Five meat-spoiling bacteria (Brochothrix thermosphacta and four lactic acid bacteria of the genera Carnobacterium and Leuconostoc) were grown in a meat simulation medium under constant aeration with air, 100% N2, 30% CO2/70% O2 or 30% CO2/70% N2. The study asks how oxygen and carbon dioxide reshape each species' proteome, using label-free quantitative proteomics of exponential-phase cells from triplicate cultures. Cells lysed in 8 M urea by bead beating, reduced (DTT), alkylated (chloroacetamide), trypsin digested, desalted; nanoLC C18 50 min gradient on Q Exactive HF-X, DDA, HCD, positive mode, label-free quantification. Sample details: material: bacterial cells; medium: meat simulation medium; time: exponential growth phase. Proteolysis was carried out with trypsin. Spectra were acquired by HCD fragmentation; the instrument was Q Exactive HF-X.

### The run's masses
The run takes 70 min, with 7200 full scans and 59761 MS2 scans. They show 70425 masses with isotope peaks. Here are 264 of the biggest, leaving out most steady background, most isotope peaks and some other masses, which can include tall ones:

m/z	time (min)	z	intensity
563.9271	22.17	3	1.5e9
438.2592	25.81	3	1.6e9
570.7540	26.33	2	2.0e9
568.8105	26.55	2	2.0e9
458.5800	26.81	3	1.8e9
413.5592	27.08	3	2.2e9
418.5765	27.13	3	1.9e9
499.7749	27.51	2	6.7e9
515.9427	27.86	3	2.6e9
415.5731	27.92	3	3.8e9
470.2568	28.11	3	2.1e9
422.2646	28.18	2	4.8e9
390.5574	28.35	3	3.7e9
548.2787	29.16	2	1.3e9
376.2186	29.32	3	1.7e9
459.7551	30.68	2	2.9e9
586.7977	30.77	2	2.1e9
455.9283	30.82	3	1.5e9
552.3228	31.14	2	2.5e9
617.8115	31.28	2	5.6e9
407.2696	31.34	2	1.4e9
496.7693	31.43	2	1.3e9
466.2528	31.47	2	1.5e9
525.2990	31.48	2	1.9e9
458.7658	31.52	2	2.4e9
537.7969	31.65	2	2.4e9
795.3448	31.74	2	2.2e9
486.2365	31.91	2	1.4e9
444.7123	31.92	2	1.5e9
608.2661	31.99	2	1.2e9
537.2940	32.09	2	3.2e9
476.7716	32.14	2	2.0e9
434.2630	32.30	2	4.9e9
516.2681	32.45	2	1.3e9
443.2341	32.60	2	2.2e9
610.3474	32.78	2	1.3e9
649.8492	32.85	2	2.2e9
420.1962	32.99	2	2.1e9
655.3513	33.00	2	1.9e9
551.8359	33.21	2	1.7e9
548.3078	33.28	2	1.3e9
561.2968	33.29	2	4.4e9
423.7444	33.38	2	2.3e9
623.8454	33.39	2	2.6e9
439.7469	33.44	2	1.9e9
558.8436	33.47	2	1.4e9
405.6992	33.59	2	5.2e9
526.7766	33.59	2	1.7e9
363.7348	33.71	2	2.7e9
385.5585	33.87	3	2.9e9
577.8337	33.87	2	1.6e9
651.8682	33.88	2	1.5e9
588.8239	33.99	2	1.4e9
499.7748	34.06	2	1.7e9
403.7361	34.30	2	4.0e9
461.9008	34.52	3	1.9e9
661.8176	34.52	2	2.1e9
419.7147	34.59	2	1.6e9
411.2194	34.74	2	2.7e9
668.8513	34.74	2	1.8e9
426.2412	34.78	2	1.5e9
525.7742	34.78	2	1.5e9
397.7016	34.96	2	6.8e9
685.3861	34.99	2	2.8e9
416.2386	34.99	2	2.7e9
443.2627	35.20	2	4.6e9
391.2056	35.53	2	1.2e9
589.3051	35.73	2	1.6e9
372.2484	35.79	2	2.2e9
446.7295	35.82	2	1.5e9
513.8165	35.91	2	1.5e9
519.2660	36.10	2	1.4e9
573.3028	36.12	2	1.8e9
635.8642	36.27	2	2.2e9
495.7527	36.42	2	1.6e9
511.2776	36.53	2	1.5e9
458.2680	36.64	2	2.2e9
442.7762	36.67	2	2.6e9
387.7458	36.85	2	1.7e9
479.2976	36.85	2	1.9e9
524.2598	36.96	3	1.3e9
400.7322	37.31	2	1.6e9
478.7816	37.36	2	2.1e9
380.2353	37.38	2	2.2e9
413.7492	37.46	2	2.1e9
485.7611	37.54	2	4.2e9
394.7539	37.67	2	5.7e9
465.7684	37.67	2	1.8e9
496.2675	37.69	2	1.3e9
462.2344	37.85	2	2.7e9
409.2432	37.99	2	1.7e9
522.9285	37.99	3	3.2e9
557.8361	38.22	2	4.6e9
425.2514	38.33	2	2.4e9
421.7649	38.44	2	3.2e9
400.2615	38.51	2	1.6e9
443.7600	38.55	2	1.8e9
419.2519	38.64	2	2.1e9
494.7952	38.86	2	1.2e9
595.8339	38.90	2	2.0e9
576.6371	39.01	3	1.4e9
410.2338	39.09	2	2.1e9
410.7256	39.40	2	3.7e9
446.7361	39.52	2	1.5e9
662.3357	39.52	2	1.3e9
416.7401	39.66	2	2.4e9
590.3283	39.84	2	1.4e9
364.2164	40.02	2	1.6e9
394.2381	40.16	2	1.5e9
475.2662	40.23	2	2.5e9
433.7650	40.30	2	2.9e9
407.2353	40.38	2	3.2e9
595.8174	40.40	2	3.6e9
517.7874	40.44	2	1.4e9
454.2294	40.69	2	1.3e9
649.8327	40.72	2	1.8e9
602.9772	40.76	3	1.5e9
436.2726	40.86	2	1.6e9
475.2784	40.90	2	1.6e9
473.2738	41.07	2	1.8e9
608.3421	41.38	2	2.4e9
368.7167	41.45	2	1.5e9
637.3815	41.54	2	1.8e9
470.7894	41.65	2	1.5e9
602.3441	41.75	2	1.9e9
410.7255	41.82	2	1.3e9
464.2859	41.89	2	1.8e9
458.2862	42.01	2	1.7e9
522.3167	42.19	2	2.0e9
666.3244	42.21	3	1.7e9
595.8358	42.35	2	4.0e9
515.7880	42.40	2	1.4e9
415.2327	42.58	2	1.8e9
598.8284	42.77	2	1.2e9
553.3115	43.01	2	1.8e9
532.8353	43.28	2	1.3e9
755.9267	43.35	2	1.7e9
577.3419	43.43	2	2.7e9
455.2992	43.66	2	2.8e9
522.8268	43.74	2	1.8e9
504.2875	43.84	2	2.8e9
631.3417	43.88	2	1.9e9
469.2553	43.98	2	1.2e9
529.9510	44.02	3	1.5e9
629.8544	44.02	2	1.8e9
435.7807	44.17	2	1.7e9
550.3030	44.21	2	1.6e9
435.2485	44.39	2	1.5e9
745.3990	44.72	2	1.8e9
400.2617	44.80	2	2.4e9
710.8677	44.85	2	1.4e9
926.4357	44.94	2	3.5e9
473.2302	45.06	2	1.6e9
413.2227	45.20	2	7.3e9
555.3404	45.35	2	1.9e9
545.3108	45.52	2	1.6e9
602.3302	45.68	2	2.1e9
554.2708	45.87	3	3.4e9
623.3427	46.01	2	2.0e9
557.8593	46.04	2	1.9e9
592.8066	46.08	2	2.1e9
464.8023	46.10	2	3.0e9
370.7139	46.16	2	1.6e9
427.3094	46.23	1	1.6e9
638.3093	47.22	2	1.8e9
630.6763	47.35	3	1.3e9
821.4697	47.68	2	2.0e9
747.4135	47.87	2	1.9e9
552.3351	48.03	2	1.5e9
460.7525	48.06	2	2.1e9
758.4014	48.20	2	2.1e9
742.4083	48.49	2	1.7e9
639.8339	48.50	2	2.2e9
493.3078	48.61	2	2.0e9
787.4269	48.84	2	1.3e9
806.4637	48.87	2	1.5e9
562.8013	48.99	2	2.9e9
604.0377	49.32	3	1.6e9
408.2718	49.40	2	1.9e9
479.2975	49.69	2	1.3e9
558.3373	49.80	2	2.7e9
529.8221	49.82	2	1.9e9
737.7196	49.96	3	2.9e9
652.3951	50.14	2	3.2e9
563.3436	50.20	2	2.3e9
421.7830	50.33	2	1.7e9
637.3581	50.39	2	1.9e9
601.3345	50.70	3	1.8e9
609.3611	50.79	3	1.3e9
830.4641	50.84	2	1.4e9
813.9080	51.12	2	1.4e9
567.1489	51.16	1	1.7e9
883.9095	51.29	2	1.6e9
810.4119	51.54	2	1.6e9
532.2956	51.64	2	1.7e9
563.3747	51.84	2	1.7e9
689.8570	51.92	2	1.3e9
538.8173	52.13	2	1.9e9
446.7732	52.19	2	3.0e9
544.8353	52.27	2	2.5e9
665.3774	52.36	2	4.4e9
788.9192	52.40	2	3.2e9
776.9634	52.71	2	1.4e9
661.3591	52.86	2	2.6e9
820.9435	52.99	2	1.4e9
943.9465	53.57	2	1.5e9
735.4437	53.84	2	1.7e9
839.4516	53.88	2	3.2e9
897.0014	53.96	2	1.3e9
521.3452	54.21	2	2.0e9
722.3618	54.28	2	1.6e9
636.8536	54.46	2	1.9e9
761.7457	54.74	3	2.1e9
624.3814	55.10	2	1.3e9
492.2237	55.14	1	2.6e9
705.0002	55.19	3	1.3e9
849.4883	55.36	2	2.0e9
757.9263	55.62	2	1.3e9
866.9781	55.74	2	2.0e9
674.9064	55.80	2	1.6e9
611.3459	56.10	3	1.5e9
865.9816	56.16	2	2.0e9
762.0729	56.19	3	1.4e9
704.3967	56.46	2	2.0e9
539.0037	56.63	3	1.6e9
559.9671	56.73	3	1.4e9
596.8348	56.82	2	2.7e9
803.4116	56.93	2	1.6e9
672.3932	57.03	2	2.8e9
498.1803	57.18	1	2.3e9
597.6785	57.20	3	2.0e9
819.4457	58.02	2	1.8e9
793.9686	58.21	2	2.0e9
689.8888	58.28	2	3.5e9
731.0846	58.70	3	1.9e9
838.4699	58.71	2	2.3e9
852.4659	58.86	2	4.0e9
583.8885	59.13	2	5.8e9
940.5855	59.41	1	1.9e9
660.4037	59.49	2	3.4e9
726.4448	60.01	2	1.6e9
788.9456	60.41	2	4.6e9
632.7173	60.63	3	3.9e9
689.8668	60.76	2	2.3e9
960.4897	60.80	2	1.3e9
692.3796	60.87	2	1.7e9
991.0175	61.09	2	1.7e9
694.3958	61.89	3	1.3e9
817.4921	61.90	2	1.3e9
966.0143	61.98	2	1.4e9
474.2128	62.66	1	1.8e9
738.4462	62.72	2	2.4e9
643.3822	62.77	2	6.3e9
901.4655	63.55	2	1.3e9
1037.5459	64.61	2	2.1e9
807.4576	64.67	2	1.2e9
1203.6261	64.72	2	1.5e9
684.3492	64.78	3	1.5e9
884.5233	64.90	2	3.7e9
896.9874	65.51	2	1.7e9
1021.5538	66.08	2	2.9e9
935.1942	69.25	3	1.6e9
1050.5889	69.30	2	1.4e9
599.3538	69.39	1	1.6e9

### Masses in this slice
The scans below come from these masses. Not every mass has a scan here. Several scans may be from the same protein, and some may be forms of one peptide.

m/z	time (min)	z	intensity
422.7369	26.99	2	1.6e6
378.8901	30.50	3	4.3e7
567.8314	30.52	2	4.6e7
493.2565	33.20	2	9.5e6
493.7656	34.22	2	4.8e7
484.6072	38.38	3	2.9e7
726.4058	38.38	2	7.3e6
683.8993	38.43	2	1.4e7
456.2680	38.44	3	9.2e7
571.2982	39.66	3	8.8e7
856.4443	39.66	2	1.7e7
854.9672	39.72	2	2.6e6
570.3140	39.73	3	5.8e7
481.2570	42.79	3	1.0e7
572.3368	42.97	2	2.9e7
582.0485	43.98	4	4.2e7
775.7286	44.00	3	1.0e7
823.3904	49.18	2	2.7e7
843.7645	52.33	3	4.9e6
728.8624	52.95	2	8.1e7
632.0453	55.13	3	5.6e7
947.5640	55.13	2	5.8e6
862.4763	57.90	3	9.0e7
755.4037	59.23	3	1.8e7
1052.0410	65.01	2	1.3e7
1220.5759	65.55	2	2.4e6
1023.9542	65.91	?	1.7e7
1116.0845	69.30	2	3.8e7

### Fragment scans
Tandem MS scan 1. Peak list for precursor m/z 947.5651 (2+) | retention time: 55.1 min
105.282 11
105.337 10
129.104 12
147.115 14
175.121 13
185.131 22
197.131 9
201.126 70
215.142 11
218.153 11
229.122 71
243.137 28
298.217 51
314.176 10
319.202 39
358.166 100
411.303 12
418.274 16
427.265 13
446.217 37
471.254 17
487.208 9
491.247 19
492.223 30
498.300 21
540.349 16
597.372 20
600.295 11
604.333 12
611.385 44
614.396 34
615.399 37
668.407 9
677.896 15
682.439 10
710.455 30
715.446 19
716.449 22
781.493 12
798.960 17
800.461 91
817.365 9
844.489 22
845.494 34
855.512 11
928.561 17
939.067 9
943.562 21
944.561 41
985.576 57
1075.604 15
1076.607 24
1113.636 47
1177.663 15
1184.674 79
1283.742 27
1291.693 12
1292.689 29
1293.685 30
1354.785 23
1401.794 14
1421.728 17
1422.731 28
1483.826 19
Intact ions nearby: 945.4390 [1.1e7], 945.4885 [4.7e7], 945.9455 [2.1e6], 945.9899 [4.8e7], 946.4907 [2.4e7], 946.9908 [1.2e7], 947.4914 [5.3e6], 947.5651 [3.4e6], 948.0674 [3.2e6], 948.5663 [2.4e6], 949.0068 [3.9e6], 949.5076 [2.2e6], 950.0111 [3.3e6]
Possible sequences:
#1 ALLLEAVAQGKPVLGVC[Carbamidomethyl]R (firm, 99%)
Interpreted peaks: {"175.121": "y1 +R", "491.247": "y4 +GVC[Carbamidomethyl]", "604.333": "y5 +L", "800.461": "y7 +PV", "928.561": "y8 +K", "985.576": "y9 +G", "1113.636": "y10 +Q", "1184.674": "y11 +A", "1283.742": "y12 +V", "1354.785": "y13 +A", "677.896": "y13^2", "1483.826": "y14 +E", "798.960": "y15^2 +L", "185.131": "b2 +AL", "298.217": "b3 +L", "411.303": "b4 +L", "540.349": "b5 +E", "611.385": "b6 +A", "710.455": "b7 +V", "781.493": "b8 +A", "314.176": "internal LEA"}

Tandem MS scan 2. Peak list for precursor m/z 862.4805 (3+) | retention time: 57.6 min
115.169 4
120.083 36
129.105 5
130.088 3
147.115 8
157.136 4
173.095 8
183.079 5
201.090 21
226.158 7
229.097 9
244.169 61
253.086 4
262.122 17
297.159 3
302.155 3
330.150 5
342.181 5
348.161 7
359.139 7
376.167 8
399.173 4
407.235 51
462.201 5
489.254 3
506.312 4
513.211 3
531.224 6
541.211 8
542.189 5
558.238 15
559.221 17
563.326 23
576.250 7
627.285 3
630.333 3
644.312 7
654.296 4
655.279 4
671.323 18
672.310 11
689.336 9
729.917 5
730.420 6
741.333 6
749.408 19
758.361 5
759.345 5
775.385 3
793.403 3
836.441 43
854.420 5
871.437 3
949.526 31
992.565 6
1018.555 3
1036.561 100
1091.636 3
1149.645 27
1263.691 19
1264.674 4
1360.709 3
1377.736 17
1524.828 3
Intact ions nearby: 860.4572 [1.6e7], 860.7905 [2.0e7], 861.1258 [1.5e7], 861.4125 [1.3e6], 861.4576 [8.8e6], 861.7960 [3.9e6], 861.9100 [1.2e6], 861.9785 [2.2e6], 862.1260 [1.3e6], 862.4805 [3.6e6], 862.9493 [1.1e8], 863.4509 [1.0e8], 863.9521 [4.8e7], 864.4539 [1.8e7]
Possible sequences: no confident match

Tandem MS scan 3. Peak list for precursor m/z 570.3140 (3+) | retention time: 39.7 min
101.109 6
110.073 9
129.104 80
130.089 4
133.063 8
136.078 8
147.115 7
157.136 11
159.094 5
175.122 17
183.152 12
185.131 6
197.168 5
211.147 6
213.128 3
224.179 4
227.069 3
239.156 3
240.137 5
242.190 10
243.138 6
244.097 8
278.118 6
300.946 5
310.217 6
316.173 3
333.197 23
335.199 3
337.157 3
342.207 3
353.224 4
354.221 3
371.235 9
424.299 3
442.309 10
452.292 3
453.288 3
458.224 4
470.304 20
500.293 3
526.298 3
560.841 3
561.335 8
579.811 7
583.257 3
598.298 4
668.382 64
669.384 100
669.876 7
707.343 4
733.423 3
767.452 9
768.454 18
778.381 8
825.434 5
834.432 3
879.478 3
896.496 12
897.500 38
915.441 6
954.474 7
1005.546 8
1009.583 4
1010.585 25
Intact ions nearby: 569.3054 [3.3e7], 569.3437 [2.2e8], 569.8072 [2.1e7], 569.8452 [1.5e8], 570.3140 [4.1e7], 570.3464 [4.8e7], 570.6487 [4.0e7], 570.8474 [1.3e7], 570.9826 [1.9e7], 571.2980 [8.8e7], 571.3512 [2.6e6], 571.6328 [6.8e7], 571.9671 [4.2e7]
Possible sequences:
#1 DQKPLVIHATSADWK (good, 90%)
Interpreted peaks: {"147.115": "y1 +K", "333.197": "y2 +W", "707.343": "y6", "778.381": "y7 +A", "915.441": "y8 +H", "458.224": "y8^2", "733.423": "y13^2", "244.097": "b2 +DQ", "129.104": "y1-18", "130.089": "y1-17", "316.173": "y2-17", "227.069": "b2-17", "101.109": "imm. K", "110.073": "imm. H", "159.094": "imm. W"}
Likely also present: KLEVPAPIDR/2 at m/z 569.34, with y1 175.122, b2 242.190, b3 371.235, b4 470.304, y4 500.293, y6 668.382, y7 767.452, y8 896.496, y9 1009.583

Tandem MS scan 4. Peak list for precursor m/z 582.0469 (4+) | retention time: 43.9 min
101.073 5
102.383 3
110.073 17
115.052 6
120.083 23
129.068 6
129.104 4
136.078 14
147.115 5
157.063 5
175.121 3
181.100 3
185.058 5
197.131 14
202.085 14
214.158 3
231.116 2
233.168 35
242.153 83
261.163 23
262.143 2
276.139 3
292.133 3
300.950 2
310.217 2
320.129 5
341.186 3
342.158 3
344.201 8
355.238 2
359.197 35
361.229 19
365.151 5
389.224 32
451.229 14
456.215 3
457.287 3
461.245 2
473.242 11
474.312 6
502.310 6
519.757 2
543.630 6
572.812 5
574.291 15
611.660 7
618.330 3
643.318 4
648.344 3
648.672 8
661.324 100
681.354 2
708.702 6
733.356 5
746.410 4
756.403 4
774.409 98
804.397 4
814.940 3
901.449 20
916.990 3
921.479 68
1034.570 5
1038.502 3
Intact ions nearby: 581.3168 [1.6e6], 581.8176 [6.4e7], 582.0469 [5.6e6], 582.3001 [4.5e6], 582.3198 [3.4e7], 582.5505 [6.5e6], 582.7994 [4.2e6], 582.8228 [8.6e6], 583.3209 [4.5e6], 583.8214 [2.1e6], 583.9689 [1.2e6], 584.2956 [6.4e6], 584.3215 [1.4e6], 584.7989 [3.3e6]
Possible sequences:
#1 SNYQGFHIQVLHPADENTVR (firm, 99%)
Interpreted peaks: {"175.121": "y1 +R", "618.330": "y5", "733.356": "y6 +D", "804.397": "y7 +A", "901.449": "y8 +P", "451.229": "y8^2", "1038.502": "y9 +H", "519.757": "y9^2", "746.410": "y13^2", "814.940": "y14^2 +H", "543.630": "y14^3", "916.990": "y16^2 +GF", "611.660": "y16^3", "708.702": "y18^3 +YQ", "202.085": "b2 +SN", "365.151": "b3 +Y", "681.354": "y12-17^2", "185.058": "b2-17", "101.073": "imm. Q", "110.073": "imm. H", "120.083": "imm. F", "136.078": "imm. Y"}
Likely also present: GALFISTNPDK/2 at m/z 581.82, with b2 129.068, y1 147.115, b3 242.153, y2 262.143, y3 359.197, b4 389.224, y4 473.242, b5 502.310, y5 574.291, y6 661.324, y7 774.409, y8 921.479, y9 1034.570

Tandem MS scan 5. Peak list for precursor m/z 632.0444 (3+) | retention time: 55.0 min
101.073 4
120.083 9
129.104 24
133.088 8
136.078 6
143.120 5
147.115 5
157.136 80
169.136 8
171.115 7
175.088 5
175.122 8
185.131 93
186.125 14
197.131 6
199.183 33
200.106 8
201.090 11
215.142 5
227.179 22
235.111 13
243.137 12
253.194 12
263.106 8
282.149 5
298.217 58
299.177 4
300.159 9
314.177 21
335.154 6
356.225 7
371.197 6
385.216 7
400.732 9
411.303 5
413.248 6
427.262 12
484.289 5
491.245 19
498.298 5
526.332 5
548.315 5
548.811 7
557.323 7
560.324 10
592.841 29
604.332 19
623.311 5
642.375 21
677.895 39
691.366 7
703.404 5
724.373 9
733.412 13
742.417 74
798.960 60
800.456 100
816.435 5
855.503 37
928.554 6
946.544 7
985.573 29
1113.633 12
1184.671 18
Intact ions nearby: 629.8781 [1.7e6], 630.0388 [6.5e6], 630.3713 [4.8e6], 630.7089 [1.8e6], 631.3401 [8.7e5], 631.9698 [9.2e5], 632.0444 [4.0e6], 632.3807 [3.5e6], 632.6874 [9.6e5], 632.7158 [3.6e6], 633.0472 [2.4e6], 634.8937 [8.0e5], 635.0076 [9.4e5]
Same neutral mass as scan 1, at another charge and at about the same time. Recurring here: that scan's y5, y7, y8, y9, y10, y11, y13^2 and y15^2.
Possible sequences:
#1 ALLLEAVAQGKPVLGVC[Carbamidomethyl]R (firm, 99%)
Interpreted peaks: {"175.122": "y1 +R", "335.154": "y2 +C[Carbamidomethyl]", "491.245": "y4 +GV", "604.332": "y5 +L", "703.404": "y6 +V", "800.456": "y7 +P", "400.732": "y7^2", "928.554": "y8 +K", "985.573": "y9 +G", "1113.633": "y10 +Q", "557.323": "y10^2", "1184.671": "y11 +A", "592.841": "y11^2", "642.375": "y12^2 +V", "677.895": "y13^2 +A", "742.417": "y14^2 +E", "798.960": "y15^2 +L", "855.503": "y16^2 +L", "185.131": "b2 +AL", "298.217": "b3 +L", "411.303": "b4 +L", "548.811": "y10-17^2", "733.412": "y14-18^2", "157.136": "a2", "143.120": "internal AV-28", "169.136": "internal PV-28", "171.115": "internal AV", "186.125": "internal GK", "197.131": "internal PV", "199.183": "internal LL-28", "200.106": "internal AQ", "201.090": "internal EA", "215.142": "internal LE-28", "227.179": "internal LL", "243.137": "internal LE", "282.149": "internal EAV-18", "299.177": "internal VAQ", "300.159": "internal EAV", "314.177": "internal LEA", "356.225": "internal LLE", "371.197": "internal EAVA", "413.248": "internal LEAV", "427.262": "internal LLEA", "101.073": "imm. Q"}

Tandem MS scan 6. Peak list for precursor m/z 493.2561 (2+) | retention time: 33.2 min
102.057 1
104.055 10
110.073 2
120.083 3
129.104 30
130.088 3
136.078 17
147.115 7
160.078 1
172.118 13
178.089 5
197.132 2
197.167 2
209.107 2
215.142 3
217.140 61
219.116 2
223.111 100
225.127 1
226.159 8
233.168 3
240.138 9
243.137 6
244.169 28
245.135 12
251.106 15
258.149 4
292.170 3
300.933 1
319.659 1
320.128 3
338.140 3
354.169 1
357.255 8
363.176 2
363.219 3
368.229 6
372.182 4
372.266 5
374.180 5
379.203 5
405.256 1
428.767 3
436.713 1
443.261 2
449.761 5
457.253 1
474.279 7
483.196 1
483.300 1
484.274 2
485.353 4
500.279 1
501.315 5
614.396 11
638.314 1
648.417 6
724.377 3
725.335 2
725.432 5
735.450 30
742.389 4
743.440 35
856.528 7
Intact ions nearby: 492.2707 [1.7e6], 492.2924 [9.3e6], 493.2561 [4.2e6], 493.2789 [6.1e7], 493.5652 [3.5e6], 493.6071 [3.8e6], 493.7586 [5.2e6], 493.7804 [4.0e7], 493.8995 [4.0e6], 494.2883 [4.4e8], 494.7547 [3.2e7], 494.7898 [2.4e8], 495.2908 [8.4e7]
Possible sequences:
#1 LFSHYYR (good, 90%)
Interpreted peaks: {"638.314": "y4", "319.659": "y4^2", "725.335": "y5 +S", "363.176": "y5^2", "436.713": "y6^2 +F", "354.169": "y5-18^2", "233.168": "a2", "110.073": "imm. H", "120.083": "imm. F", "136.078": "imm. Y"}
Likely also present: SYSYKLPK/2 at m/z 493.28, with y1 147.115, y2 244.169, b2 251.106, b3 338.140, y3 357.255, y4 485.353, y5 648.417, y6 735.450, b6 742.389

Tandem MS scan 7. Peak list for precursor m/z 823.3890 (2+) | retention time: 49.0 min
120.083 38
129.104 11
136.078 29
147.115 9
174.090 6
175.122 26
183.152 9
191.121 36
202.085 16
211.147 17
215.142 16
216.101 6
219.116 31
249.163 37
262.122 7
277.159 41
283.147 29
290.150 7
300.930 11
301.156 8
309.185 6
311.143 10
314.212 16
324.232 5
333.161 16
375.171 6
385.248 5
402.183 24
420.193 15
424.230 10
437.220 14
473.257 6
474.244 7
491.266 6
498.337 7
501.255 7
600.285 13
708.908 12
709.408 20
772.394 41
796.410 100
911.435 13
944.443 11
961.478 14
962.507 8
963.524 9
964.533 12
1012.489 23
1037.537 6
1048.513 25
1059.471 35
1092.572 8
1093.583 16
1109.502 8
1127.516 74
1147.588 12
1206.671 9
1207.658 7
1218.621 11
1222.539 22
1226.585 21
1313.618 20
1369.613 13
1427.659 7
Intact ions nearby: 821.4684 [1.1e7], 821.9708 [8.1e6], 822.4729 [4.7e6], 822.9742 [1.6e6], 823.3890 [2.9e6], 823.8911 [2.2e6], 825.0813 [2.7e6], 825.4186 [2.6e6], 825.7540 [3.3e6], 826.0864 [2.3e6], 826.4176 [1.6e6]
Possible sequences:
#1 AFNSVDTDPVYFDR (firm, 99%)
Interpreted peaks: {"175.122": "y1 +R", "290.150": "y2 +D", "437.220": "y3 +F", "600.285": "y4 +Y", "796.410": "y6 +PV", "911.435": "y7 +D", "1012.489": "y8 +T", "1127.516": "y9 +D", "1226.585": "y10 +V", "1313.618": "y11 +S", "1427.659": "y12 +N", "219.116": "b2 +AF", "333.161": "b3 +N", "420.193": "b4 +S", "1109.502": "y9-18", "402.183": "b4-18", "501.255": "b5-18", "191.121": "a2", "174.090": "internal NS-28", "202.085": "internal NS", "262.122": "internal FN", "283.147": "internal YF-28", "301.156": "internal NSV", "311.143": "internal YF", "120.083": "imm. F", "136.078": "imm. Y"}

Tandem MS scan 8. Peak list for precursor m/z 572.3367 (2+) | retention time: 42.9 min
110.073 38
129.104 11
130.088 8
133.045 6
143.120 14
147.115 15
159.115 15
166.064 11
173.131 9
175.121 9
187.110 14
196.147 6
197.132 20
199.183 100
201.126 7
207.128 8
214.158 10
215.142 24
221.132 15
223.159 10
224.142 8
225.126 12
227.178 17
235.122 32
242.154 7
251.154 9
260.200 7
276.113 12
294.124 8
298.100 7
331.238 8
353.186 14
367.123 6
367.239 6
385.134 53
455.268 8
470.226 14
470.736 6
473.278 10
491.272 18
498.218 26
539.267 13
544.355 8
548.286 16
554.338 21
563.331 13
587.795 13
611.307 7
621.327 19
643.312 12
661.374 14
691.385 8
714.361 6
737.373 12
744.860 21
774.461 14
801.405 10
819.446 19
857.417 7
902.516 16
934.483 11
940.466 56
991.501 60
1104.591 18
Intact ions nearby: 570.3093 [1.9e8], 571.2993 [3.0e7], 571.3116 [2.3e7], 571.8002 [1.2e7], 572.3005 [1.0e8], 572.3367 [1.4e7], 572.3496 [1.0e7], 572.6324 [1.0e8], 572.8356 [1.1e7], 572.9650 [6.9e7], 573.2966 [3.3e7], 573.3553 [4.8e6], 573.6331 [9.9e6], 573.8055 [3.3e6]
Possible sequences:
#1 QLQLLTNSAR (good, 90%)
Interpreted peaks: {"175.121": "y1 +R", "548.286": "y5", "661.374": "y6 +L", "774.461": "y7 +L", "902.516": "y8 +Q", "242.154": "b2 +QL", "224.142": "b2-18", "225.126": "b2-17", "353.186": "b3-17", "214.158": "a2", "563.331": "prec-18^2"}

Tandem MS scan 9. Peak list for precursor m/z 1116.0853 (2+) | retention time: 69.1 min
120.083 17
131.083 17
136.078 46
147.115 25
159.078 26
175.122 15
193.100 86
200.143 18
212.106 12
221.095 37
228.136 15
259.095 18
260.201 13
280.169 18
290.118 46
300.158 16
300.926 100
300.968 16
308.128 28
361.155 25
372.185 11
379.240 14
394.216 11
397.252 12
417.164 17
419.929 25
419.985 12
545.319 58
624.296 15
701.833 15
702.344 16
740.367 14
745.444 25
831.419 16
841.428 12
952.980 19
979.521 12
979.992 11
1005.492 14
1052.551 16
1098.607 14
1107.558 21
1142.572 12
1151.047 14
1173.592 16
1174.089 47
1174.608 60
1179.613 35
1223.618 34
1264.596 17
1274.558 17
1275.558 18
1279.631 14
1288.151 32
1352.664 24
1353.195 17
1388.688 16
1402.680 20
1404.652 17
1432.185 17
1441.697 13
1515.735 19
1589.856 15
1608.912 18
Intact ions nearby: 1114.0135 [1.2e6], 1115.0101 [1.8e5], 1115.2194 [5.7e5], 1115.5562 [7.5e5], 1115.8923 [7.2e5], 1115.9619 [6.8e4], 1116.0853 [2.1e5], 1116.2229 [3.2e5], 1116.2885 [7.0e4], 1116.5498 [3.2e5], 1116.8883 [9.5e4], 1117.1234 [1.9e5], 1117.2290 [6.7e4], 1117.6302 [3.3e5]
Possible sequences: no confident match

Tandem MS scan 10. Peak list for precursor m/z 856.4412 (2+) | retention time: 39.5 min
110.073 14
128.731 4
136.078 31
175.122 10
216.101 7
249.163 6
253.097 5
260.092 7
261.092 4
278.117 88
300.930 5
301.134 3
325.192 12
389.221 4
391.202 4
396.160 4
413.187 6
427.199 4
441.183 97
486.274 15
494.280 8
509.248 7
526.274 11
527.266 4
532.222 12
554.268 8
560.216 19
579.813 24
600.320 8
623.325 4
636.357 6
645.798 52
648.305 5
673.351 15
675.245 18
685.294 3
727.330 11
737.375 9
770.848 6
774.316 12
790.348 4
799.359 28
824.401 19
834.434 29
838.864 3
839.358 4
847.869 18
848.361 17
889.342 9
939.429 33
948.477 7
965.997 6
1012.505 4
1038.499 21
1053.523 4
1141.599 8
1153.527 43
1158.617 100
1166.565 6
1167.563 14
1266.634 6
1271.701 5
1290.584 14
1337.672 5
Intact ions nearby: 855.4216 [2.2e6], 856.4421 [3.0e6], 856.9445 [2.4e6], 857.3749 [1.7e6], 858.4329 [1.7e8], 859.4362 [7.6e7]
Possible sequences:
#1 YNYIPLNPHNPNQK (firm, 99%)
Interpreted peaks: {"389.221": "y3 +NQK", "486.274": "y4 +P", "600.320": "y5 +N", "737.375": "y6 +H", "834.434": "y7 +P", "948.477": "y8 +N", "1158.617": "y10 +PL", "579.813": "y10^2", "1271.701": "y11 +I", "636.357": "y11^2", "278.117": "b2 +YN", "441.183": "b3 +Y", "554.268": "b4 +I", "1141.599": "y10-17", "261.092": "b2-17", "413.187": "a3", "526.274": "a4", "325.192": "internal PLN", "391.202": "internal NYI", "673.351": "internal PLNPHN", "110.073": "imm. H", "136.078": "imm. Y"}

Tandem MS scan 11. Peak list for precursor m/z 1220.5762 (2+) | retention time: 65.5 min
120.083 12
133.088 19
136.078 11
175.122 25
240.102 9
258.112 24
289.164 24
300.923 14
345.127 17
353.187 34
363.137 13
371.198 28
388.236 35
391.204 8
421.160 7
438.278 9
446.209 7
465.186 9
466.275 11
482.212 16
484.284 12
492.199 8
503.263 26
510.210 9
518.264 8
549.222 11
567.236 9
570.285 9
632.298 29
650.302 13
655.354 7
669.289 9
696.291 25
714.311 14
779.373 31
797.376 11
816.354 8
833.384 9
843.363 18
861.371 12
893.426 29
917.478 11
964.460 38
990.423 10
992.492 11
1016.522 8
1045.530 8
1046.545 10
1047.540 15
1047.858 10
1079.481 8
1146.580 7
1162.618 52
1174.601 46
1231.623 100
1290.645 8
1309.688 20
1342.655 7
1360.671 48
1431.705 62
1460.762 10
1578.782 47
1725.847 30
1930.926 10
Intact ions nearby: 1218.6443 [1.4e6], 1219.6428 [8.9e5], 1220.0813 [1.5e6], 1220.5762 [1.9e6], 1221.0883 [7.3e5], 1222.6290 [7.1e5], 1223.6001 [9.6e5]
Possible sequences:
#1 AGSM[Oxidation]FGFFFAEGPIANFEDVNR with an M+1 precursor (firm, 99%)
Interpreted peaks: {"175.122": "y1 +R", "289.164": "y2 +N", "388.236": "y3 +V", "503.263": "y4 +D", "779.373": "y6 +FE", "893.426": "y7 +N", "964.460": "y8 +A", "1174.601": "y10 +PI", "1231.623": "y11 +G", "1360.671": "y12 +E", "1431.705": "y13 +A", "1578.782": "y14 +F", "1725.847": "y15 +F", "363.137": "b4", "510.210": "b5 +F", "567.236": "b6 +G", "714.311": "b7 +F", "861.371": "b8 +F", "1079.481": "b10 +FA", "1342.655": "y12-18", "345.127": "b4-18", "446.209": "b5-64", "492.199": "b5-18", "549.222": "b6-18", "650.302": "b7-64", "696.291": "b7-18", "797.376": "b8-64", "843.363": "b8-18", "990.423": "b9-18", "482.212": "a5", "240.102": "internal AEG-18", "258.112": "internal AEG", "120.083": "imm. F"}

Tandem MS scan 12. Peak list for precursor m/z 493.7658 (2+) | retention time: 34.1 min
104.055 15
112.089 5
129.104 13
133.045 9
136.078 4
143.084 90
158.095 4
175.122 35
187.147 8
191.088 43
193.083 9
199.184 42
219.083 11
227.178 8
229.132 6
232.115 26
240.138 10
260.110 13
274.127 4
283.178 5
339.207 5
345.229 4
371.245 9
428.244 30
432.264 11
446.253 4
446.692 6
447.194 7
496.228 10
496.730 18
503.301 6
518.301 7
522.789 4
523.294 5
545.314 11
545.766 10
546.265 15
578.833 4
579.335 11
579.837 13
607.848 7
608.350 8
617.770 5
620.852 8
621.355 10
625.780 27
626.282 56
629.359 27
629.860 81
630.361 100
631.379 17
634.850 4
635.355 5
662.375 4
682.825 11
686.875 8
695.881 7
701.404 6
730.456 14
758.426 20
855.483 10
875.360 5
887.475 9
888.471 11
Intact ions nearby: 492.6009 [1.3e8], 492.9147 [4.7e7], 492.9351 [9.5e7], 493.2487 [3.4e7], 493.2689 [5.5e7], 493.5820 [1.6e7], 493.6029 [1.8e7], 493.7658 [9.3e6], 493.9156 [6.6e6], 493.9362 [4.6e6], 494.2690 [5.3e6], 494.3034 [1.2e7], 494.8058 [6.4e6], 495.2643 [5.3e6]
Possible sequences:
#1 MPGGVSSPVR (good, 90%)
Interpreted peaks: {"175.122": "y1 +R", "371.245": "y3 +PV", "545.314": "y5 +SS", "701.404": "y7 +GV", "758.426": "y8 +G", "855.483": "y9 +P", "428.244": "y9^2", "158.095": "y1-17", "104.055": "imm. M", "112.089": "imm. R-17"}
Likely also present: SMTLRPEGTASVAR/3 at m/z 492.60, with b2 219.083, y3 345.229, y4 432.264, y5 503.301, y9 887.475

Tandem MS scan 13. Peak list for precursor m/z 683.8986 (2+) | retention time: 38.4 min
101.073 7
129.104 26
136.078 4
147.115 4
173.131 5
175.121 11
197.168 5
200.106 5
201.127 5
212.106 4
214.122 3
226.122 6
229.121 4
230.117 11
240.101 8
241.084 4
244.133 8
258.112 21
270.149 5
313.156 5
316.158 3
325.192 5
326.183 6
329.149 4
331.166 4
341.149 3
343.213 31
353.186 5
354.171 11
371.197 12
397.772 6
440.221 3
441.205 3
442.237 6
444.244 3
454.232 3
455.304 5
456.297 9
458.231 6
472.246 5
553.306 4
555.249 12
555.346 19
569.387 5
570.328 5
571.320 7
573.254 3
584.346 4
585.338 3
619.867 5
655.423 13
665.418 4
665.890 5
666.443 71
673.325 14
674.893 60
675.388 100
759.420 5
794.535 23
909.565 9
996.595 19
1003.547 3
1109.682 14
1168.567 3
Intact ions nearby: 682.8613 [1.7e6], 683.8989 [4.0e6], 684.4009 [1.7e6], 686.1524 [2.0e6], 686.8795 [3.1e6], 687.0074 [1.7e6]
Possible sequences:
#1 QELSDKPLLPAR (firm, 99%)
Interpreted peaks: {"175.121": "y1 +R", "343.213": "y3 +PA", "456.297": "y4 +L", "569.387": "y5 +L", "666.443": "y6 +P", "794.535": "y7 +K", "397.772": "y7^2", "909.565": "y8 +D", "996.595": "y9 +S", "1109.682": "y10 +L", "555.346": "y10^2", "619.867": "y11^2 +E", "258.112": "b2 +QE", "371.197": "b3 +L", "458.231": "b4 +S", "573.254": "b5 +D", "326.183": "y3-17", "240.101": "b2-18", "241.084": "b2-17", "353.186": "b3-18", "354.171": "b3-17", "440.221": "b4-18", "441.205": "b4-17", "555.249": "b5-18", "101.073": "a1", "230.117": "a2", "674.893": "prec-18^2", "675.388": "prec-17^2", "173.131": "internal LS-28", "201.127": "internal LS", "244.133": "internal DK", "313.156": "internal SDK-18", "331.166": "internal SDK"}

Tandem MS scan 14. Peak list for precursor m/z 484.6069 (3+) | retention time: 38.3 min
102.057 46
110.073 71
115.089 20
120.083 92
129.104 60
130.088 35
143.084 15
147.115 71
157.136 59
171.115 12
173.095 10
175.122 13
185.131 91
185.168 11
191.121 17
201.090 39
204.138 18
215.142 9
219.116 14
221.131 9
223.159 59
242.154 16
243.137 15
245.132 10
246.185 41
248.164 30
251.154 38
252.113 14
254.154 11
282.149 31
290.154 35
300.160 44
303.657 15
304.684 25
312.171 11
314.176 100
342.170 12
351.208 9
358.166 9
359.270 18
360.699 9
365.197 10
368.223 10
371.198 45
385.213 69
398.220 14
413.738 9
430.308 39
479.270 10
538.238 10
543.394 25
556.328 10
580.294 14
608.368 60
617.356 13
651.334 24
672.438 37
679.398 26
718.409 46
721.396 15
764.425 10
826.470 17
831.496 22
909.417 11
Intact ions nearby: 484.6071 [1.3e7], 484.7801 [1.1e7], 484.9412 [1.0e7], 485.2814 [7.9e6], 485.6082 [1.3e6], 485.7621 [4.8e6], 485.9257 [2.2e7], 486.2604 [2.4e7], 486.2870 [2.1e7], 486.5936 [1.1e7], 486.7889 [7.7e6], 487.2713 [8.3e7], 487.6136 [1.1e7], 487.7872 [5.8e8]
Possible sequences:
#1 INHTNAEELAIVK (firm, 99%)
Interpreted peaks: {"147.115": "y1 +K", "246.185": "y2 +V", "359.270": "y3 +I", "430.308": "y4 +A", "543.394": "y5 +L", "672.438": "y6 +E", "365.197": "b3 +INH", "580.294": "b5 +TN", "651.334": "b6 +A", "909.417": "b8 +EE", "129.104": "y1-18", "130.088": "y1-17", "314.176": "internal ELA", "102.057": "imm. E", "110.073": "imm. H"}

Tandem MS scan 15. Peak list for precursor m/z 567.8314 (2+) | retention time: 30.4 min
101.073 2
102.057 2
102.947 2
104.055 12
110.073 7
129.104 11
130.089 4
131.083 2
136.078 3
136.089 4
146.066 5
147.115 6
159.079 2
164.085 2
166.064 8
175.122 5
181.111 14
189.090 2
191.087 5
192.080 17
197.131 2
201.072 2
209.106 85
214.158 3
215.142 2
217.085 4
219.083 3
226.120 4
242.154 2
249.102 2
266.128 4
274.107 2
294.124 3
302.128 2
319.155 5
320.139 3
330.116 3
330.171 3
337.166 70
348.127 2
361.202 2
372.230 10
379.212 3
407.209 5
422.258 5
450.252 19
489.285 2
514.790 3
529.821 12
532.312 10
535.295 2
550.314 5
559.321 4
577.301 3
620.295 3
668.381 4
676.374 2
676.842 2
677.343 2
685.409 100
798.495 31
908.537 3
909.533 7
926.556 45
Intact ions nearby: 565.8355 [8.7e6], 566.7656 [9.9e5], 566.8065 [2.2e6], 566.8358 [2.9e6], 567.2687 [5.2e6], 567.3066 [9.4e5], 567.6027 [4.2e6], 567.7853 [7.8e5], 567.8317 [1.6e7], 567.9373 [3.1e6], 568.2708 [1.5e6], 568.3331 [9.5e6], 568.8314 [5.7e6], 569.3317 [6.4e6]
Possible sequences:
#1 AHQIPVTVNR (firm, 99%)
Interpreted peaks: {"175.122": "y1 +R", "489.285": "y4 +TVN", "685.409": "y6 +PV", "798.495": "y7 +I", "926.556": "y8 +Q", "532.312": "y9^2 +H", "209.106": "b2 +AH", "337.166": "b3 +Q", "450.252": "b4 +I", "668.381": "y6-17", "908.537": "y8-18", "909.533": "y8-17", "319.155": "b3-18", "320.139": "b3-17", "181.111": "a2", "422.258": "a4", "559.321": "prec-17^2", "197.131": "internal PV", "214.158": "internal QI-28", "242.154": "internal QI", "266.128": "internal HQ", "379.212": "internal HQI", "101.073": "imm. Q", "110.073": "imm. H"}

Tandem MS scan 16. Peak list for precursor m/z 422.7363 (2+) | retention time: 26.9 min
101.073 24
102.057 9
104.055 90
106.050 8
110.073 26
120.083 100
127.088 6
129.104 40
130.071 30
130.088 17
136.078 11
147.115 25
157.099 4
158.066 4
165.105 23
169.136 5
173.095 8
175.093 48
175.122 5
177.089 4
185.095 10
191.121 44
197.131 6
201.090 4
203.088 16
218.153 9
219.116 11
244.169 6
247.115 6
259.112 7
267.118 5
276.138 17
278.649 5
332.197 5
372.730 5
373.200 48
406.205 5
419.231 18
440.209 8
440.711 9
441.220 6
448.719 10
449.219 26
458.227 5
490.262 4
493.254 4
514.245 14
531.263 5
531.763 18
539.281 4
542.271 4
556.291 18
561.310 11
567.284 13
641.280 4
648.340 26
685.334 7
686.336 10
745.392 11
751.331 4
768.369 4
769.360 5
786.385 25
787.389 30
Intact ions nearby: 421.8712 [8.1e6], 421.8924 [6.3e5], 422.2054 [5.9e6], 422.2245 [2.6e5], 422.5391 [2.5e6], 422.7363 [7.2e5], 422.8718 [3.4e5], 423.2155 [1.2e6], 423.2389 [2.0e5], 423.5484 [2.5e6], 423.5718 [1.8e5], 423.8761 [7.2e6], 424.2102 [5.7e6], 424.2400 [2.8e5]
Possible sequences:
#1 VPSAESVR (good, 90%)
Interpreted peaks: {"175.122": "y1 +R", "561.310": "y5", "648.340": "y6 +S", "745.392": "y7 +P", "373.200": "y7^2", "197.131": "b2 +VP", "169.136": "a2", "102.057": "imm. E"}
Likely also present: MAFQTEHSNAK/3 at m/z 421.87, with y1 147.115, b2 203.088, y2 218.153, y3 332.197, y4 419.231, y5 556.291, y6 685.334, y7 786.385

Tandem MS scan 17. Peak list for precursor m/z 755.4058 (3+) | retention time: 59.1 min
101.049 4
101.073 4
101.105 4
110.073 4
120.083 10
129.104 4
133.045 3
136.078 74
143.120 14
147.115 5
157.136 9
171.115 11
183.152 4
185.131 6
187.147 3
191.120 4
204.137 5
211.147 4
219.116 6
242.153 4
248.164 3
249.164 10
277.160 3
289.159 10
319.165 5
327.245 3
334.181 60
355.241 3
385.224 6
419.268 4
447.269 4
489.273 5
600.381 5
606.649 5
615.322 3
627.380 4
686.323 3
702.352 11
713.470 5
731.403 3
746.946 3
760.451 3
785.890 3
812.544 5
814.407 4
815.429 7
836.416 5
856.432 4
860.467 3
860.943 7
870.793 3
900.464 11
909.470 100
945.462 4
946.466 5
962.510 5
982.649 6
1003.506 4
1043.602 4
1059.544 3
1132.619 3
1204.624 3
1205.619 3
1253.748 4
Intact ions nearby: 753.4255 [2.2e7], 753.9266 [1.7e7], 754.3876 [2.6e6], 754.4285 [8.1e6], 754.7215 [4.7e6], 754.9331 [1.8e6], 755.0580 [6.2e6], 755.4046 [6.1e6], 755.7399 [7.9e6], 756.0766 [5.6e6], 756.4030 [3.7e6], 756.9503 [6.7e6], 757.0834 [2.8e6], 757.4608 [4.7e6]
Possible sequences:
#1 GIYLPPSQFEGLFISTEHTK (firm, 99%)
Interpreted peaks: {"147.115": "y1 +K", "248.164": "y2 +T", "385.224": "y3 +H", "615.322": "y5 +TE", "702.352": "y6 +S", "815.429": "y7 +I", "962.510": "y8 +F", "1132.619": "y10 +GL", "860.943": "y15^2", "909.470": "y16^2 +P", "171.115": "b2 +GI", "334.181": "b3 +Y", "447.269": "b4 +L", "1059.544": "b19^2", "129.104": "y1-18", "900.464": "y16-18^2", "143.120": "a2", "419.268": "a4", "183.152": "internal LP-28", "211.147": "internal LP", "249.164": "internal IY-28", "277.160": "internal IY", "686.323": "internal PPSQFE", "101.073": "imm. Q", "110.073": "imm. H", "120.083": "imm. F", "136.078": "imm. Y"}

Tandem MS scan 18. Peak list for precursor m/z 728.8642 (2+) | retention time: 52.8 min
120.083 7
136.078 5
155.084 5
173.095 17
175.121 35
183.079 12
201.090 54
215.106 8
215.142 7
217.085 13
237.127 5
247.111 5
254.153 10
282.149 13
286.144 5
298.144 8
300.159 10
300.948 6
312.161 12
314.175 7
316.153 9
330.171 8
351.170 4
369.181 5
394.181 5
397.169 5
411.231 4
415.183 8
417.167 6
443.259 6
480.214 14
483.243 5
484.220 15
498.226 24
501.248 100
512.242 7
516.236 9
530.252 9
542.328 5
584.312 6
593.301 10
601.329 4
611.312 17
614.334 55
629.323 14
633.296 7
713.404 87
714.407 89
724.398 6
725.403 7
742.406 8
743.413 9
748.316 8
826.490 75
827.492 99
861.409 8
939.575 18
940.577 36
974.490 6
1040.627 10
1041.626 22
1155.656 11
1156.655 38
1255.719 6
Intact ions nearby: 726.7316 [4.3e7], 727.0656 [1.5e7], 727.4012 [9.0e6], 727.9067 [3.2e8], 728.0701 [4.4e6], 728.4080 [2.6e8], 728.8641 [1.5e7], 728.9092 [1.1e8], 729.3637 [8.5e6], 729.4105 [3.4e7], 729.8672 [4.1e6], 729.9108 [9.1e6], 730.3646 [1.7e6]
Possible sequences:
#1 YTFALLDGEDNAK (good, 90%)
Interpreted peaks: {"633.296": "y6", "748.316": "y7 +D", "861.409": "y8 +L", "974.490": "y9 +L", "247.111": "b2-18", "394.181": "b3-18", "237.127": "a2", "120.083": "imm. F", "136.078": "imm. Y"}

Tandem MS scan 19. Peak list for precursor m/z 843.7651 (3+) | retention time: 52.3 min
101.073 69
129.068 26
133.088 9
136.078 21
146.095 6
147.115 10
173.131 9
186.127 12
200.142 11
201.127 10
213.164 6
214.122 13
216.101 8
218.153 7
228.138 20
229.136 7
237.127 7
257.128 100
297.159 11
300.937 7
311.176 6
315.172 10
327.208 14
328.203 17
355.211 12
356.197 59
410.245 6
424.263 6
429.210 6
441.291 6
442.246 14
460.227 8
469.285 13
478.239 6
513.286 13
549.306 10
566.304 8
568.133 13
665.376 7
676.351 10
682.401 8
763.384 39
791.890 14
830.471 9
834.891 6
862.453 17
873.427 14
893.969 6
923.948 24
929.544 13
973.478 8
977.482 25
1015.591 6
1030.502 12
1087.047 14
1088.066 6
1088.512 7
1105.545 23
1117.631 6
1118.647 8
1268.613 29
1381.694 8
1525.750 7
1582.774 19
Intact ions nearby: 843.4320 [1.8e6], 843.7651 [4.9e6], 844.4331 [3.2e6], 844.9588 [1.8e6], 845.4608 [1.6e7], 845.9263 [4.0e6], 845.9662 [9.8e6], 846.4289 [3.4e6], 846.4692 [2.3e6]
Possible sequences:
#1 GAQVINVTYGGSLYQDVSYASHAK with an M+1 precursor (firm, 99%)
Interpreted peaks: {"147.115": "y1 +K", "218.153": "y2 +A", "355.211": "y3 +H", "442.246": "y4 +S", "513.286": "y5 +A", "676.351": "y6 +Y", "763.384": "y7 +S", "862.453": "y8 +V", "977.482": "y9 +D", "1105.545": "y10 +Q", "1268.613": "y11 +Y", "1381.694": "y12 +L", "1525.750": "y14 +GS", "1582.774": "y15 +G", "791.890": "y15^2", "873.427": "y16^2 +Y", "923.948": "y17^2 +T", "973.478": "y18^2 +V", "1030.502": "y19^2 +N", "1087.047": "y20^2 +I", "129.068": "b2 +GA", "257.128": "b3 +Q", "356.197": "b4 +V", "469.285": "b5 +I", "682.401": "b7 +NV", "200.142": "y2-18", "201.127": "y2-17", "1088.512": "y10-17", "566.304": "b6-17", "665.376": "b7-17", "101.073": "a2", "229.136": "a3", "328.203": "a4", "441.291": "a5", "186.127": "internal NV-28", "213.164": "internal VI", "214.122": "internal NV", "228.138": "internal QV", "297.159": "internal NVT-18", "315.172": "internal NVT", "327.208": "internal VIN", "478.239": "internal NVTY", "136.078": "imm. Y"}

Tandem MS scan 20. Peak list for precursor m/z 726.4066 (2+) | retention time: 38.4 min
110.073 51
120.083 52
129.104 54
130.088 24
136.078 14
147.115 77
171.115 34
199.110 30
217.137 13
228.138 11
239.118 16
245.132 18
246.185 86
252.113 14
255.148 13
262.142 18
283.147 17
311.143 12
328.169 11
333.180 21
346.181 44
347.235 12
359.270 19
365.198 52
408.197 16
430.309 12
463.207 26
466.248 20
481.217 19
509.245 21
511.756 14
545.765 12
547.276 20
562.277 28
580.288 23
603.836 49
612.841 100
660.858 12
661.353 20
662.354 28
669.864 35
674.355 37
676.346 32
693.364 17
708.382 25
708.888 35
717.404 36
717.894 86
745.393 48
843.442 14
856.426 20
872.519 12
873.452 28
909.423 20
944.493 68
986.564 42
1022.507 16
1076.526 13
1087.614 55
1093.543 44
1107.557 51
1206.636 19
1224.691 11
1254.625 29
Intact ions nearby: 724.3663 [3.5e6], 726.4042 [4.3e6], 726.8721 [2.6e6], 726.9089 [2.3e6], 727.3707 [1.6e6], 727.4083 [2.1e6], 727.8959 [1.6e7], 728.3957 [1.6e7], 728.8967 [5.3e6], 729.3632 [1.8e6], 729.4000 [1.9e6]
The same neutral mass as scan 14, at another charge and at about the same time. Shared peaks include scan 14's b3, b5, b8, y1, y2, y3 and y4.
Possible sequences:
#1 INHTNAEELAIVK (firm, 99%)
Interpreted peaks: {"147.115": "y1 +K", "246.185": "y2 +V", "359.270": "y3 +I", "430.309": "y4 +A", "872.519": "y8", "986.564": "y9 +N", "1087.614": "y10 +T", "612.841": "y11^2 +H", "669.864": "y12^2 +N", "228.138": "b2 +IN", "365.198": "b3 +H", "466.248": "b4 +T", "580.288": "b5 +N", "909.423": "b8 +AEE", "1022.507": "b9 +L", "511.756": "b9^2", "1093.543": "b10 +A", "547.276": "b10^2", "1206.636": "b11 +I", "129.104": "y1-18", "130.088": "y1-17", "603.836": "y11-18^2", "660.858": "y12-18^2", "661.353": "y12-17^2", "562.277": "b5-18", "1076.526": "b10-17", "717.404": "prec-18^2", "717.894": "prec-17^2", "239.118": "internal HT", "252.113": "internal NH", "110.073": "imm. H"}
Likely also present: TPFYAQAGGQVADK/2 at m/z 726.87, with b2 199.110, y2 262.142, y3 333.180, b3 346.181, b4 509.245, y7 674.355, y8 745.393, y9 873.452, y10 944.493, y11 1107.557, y12 1254.625

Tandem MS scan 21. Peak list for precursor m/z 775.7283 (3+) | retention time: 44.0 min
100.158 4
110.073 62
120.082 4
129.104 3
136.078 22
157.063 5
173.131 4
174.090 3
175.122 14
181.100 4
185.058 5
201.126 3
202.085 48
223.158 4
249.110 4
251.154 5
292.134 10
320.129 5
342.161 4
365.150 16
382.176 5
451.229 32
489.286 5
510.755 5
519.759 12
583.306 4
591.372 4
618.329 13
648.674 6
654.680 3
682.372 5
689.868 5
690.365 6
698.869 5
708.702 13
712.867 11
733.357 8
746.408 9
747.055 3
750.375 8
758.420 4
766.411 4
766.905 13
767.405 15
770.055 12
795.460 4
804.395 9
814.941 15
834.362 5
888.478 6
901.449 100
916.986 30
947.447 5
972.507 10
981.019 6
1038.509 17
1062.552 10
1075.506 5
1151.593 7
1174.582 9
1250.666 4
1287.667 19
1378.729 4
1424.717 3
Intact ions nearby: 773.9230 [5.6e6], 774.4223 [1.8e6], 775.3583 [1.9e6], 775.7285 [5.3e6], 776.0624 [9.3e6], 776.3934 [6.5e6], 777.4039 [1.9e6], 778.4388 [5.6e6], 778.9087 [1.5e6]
Same neutral mass as scan 4, in a different charge state and at about the same time. The peaks in common include that scan's y8, y8^2, y9, y9^2, y13^2, y14^2, y16^2 and y18^3.
Possible sequences:
#1 SNYQGFHIQVLHPADENTVR (firm, 99%)
Interpreted peaks: {"175.122": "y1 +R", "489.286": "y4 +NTV", "618.329": "y5 +E", "733.357": "y6 +D", "804.395": "y7 +A", "901.449": "y8 +P", "451.229": "y8^2", "1038.509": "y9 +H", "519.759": "y9^2", "1151.593": "y10 +L", "1250.666": "y11 +V", "1378.729": "y12 +Q", "689.868": "y12^2", "746.408": "y13^2 +I", "814.941": "y14^2 +H", "888.478": "y15^2 +F", "916.986": "y16^2 +G", "981.019": "y17^2 +Q", "1062.552": "y18^2 +Y", "708.702": "y18^3", "202.085": "b2 +SN", "365.150": "b3 +Y", "834.362": "b7", "947.447": "b8 +I", "1075.506": "b9 +Q", "1174.582": "b10 +V", "1287.667": "b11 +L", "1424.717": "b12 +H", "712.867": "b12^2", "510.755": "y9-18^2", "972.507": "y17-17^2", "185.058": "b2-17", "174.090": "a2", "770.055": "prec-17^3", "173.131": "internal TV-28", "201.126": "internal TV", "223.158": "internal HI-28", "251.154": "internal HI", "292.134": "internal YQ", "342.161": "internal GFH", "110.073": "imm. H", "120.082": "imm. F", "136.078": "imm. Y", "690.365": "y12^2 M+1"}

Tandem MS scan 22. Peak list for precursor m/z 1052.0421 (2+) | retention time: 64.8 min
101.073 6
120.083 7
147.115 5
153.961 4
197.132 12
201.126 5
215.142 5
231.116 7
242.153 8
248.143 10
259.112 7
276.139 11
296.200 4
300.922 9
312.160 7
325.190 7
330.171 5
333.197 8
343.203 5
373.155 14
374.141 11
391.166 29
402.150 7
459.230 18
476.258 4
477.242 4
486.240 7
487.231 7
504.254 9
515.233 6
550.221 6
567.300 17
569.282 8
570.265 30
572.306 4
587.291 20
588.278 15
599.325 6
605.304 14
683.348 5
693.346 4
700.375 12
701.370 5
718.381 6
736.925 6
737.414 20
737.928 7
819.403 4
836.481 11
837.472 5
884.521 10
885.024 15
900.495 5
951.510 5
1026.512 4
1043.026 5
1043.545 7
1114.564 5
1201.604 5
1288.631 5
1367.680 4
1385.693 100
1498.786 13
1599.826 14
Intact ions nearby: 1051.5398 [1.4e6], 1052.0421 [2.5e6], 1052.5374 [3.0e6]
Possible sequences:
#1 QFDITLPSSYDVGISFWK (firm, 99%)
Interpreted peaks: {"147.115": "y1 +K", "333.197": "y2 +W", "567.300": "y4 +SF", "737.414": "y6 +GI", "836.481": "y7 +V", "951.510": "y8 +D", "1114.564": "y9 +Y", "1201.604": "y10 +S", "1288.631": "y11 +S", "1385.693": "y12 +P", "693.346": "y12^2", "1498.786": "y13 +L", "1599.826": "y14 +T", "276.139": "b2 +QF", "391.166": "b3 +D", "504.254": "b4 +I", "605.304": "b5 +T", "718.381": "b6 +L", "1367.680": "y12-18", "259.112": "b2-17", "373.155": "b3-18", "374.141": "b3-17", "486.240": "b4-18", "487.231": "b4-17", "587.291": "b5-18", "588.278": "b5-17", "700.375": "b6-18", "701.370": "b6-17", "101.073": "a1", "248.143": "a2", "476.258": "a4", "1043.026": "prec-18^2", "1043.545": "prec-17^2", "197.132": "internal IT-18", "201.126": "internal IS", "215.142": "internal IT", "312.160": "internal DIT-18", "330.171": "internal DIT", "477.242": "internal FDIT", "550.221": "internal PSSYD", "120.083": "imm. F"}

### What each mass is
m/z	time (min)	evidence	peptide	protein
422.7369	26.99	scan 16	VPSAESVR	hemL
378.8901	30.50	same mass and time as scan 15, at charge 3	AHQIPVTVNR	hemL
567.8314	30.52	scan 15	AHQIPVTVNR	hemL
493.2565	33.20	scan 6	LFSHYYR	hemL
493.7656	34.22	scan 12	MPGGVSSPVR	hemL
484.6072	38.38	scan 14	INHTNAEELAIVK	GNAT family N-acetyltransferase (A0A1D2L2T6)
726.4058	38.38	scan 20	INHTNAEELAIVK	GNAT family N-acetyltransferase (A0A1D2L2T6)
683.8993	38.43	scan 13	QELSDKPLLPAR	qoxA
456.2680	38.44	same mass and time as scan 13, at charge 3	QELSDKPLLPAR	qoxA
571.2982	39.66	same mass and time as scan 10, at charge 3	YNYIPLNPHNPNQK	qoxA
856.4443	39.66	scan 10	YNYIPLNPHNPNQK	qoxA
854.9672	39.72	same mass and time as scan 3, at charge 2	DQKPLVIHATSADWK	qoxA
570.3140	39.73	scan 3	DQKPLVIHATSADWK	qoxA
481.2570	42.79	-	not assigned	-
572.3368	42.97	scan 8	QLQLLTNSAR	hemL
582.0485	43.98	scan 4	SNYQGFHIQVLHPADENTVR	N-acetyltransferase (A0A1D2K1M5)
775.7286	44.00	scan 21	SNYQGFHIQVLHPADENTVR	N-acetyltransferase (A0A1D2K1M5)
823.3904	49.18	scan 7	AFNSVDTDPVYFDR	hemL
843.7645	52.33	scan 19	GAQVINVTYGGSLYQDVSYASHAK with an M+1 precursor	Gamma-glutamyl-gamma-aminobutyrate hydrolase (A0A1D2KN93)
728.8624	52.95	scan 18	YTFALLDGEDNAK	N-acetyltransferase (A0A1D2K1M5)
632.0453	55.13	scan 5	ALLLEAVAQGKPVLGVC[Carbamidomethyl]R	Gamma-glutamyl-gamma-aminobutyrate hydrolase (A0A1D2KN93)
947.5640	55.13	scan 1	ALLLEAVAQGKPVLGVC[Carbamidomethyl]R	Gamma-glutamyl-gamma-aminobutyrate hydrolase (A0A1D2KN93)
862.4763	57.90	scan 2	not assigned	-
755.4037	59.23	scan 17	GIYLPPSQFEGLFISTEHTK	hemL
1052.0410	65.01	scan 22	QFDITLPSSYDVGISFWK	N-acetyltransferase (A0A1D2K1M5)
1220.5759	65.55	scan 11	AGSM[Oxidation]FGFFFAEGPIANFEDVNR with an M+1 precursor	hemL
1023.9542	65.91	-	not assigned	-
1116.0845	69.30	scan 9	not assigned	-

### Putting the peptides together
- Scans 1, 5 and 19: 2 peptides of Gamma-glutamyl-gamma-aminobutyrate hydrolase (BTBSAS_10167, A0A1D2KN93). These scans cover residues 97-138 of its 240 residues.
- Scans 3, 10 and 13: 3 peptides of Quinol oxidase subunit 2 (qoxA, A0A1D2L6J8). These scans cover residues 122-136 and 285-310 of its 336 residues.
- Scans 4, 18, 21 and 22: 3 peptides of N-acetyltransferase (BTBSAS_280016, A0A1D2K1M5). These scans cover residues 2-21, 58-70 and 120-137 of its 157 residues.
- Scans 6, 7, 8, 11, 12, 15, 16 and 17: 8 peptides of Glutamate-1-semialdehyde 2,1-aminomutase (hemL, A0A1D2KDS5). These scans cover residues 20-43, 108-115, 345-376, 381-387, 393-412 and 428-437 of its 437 residues.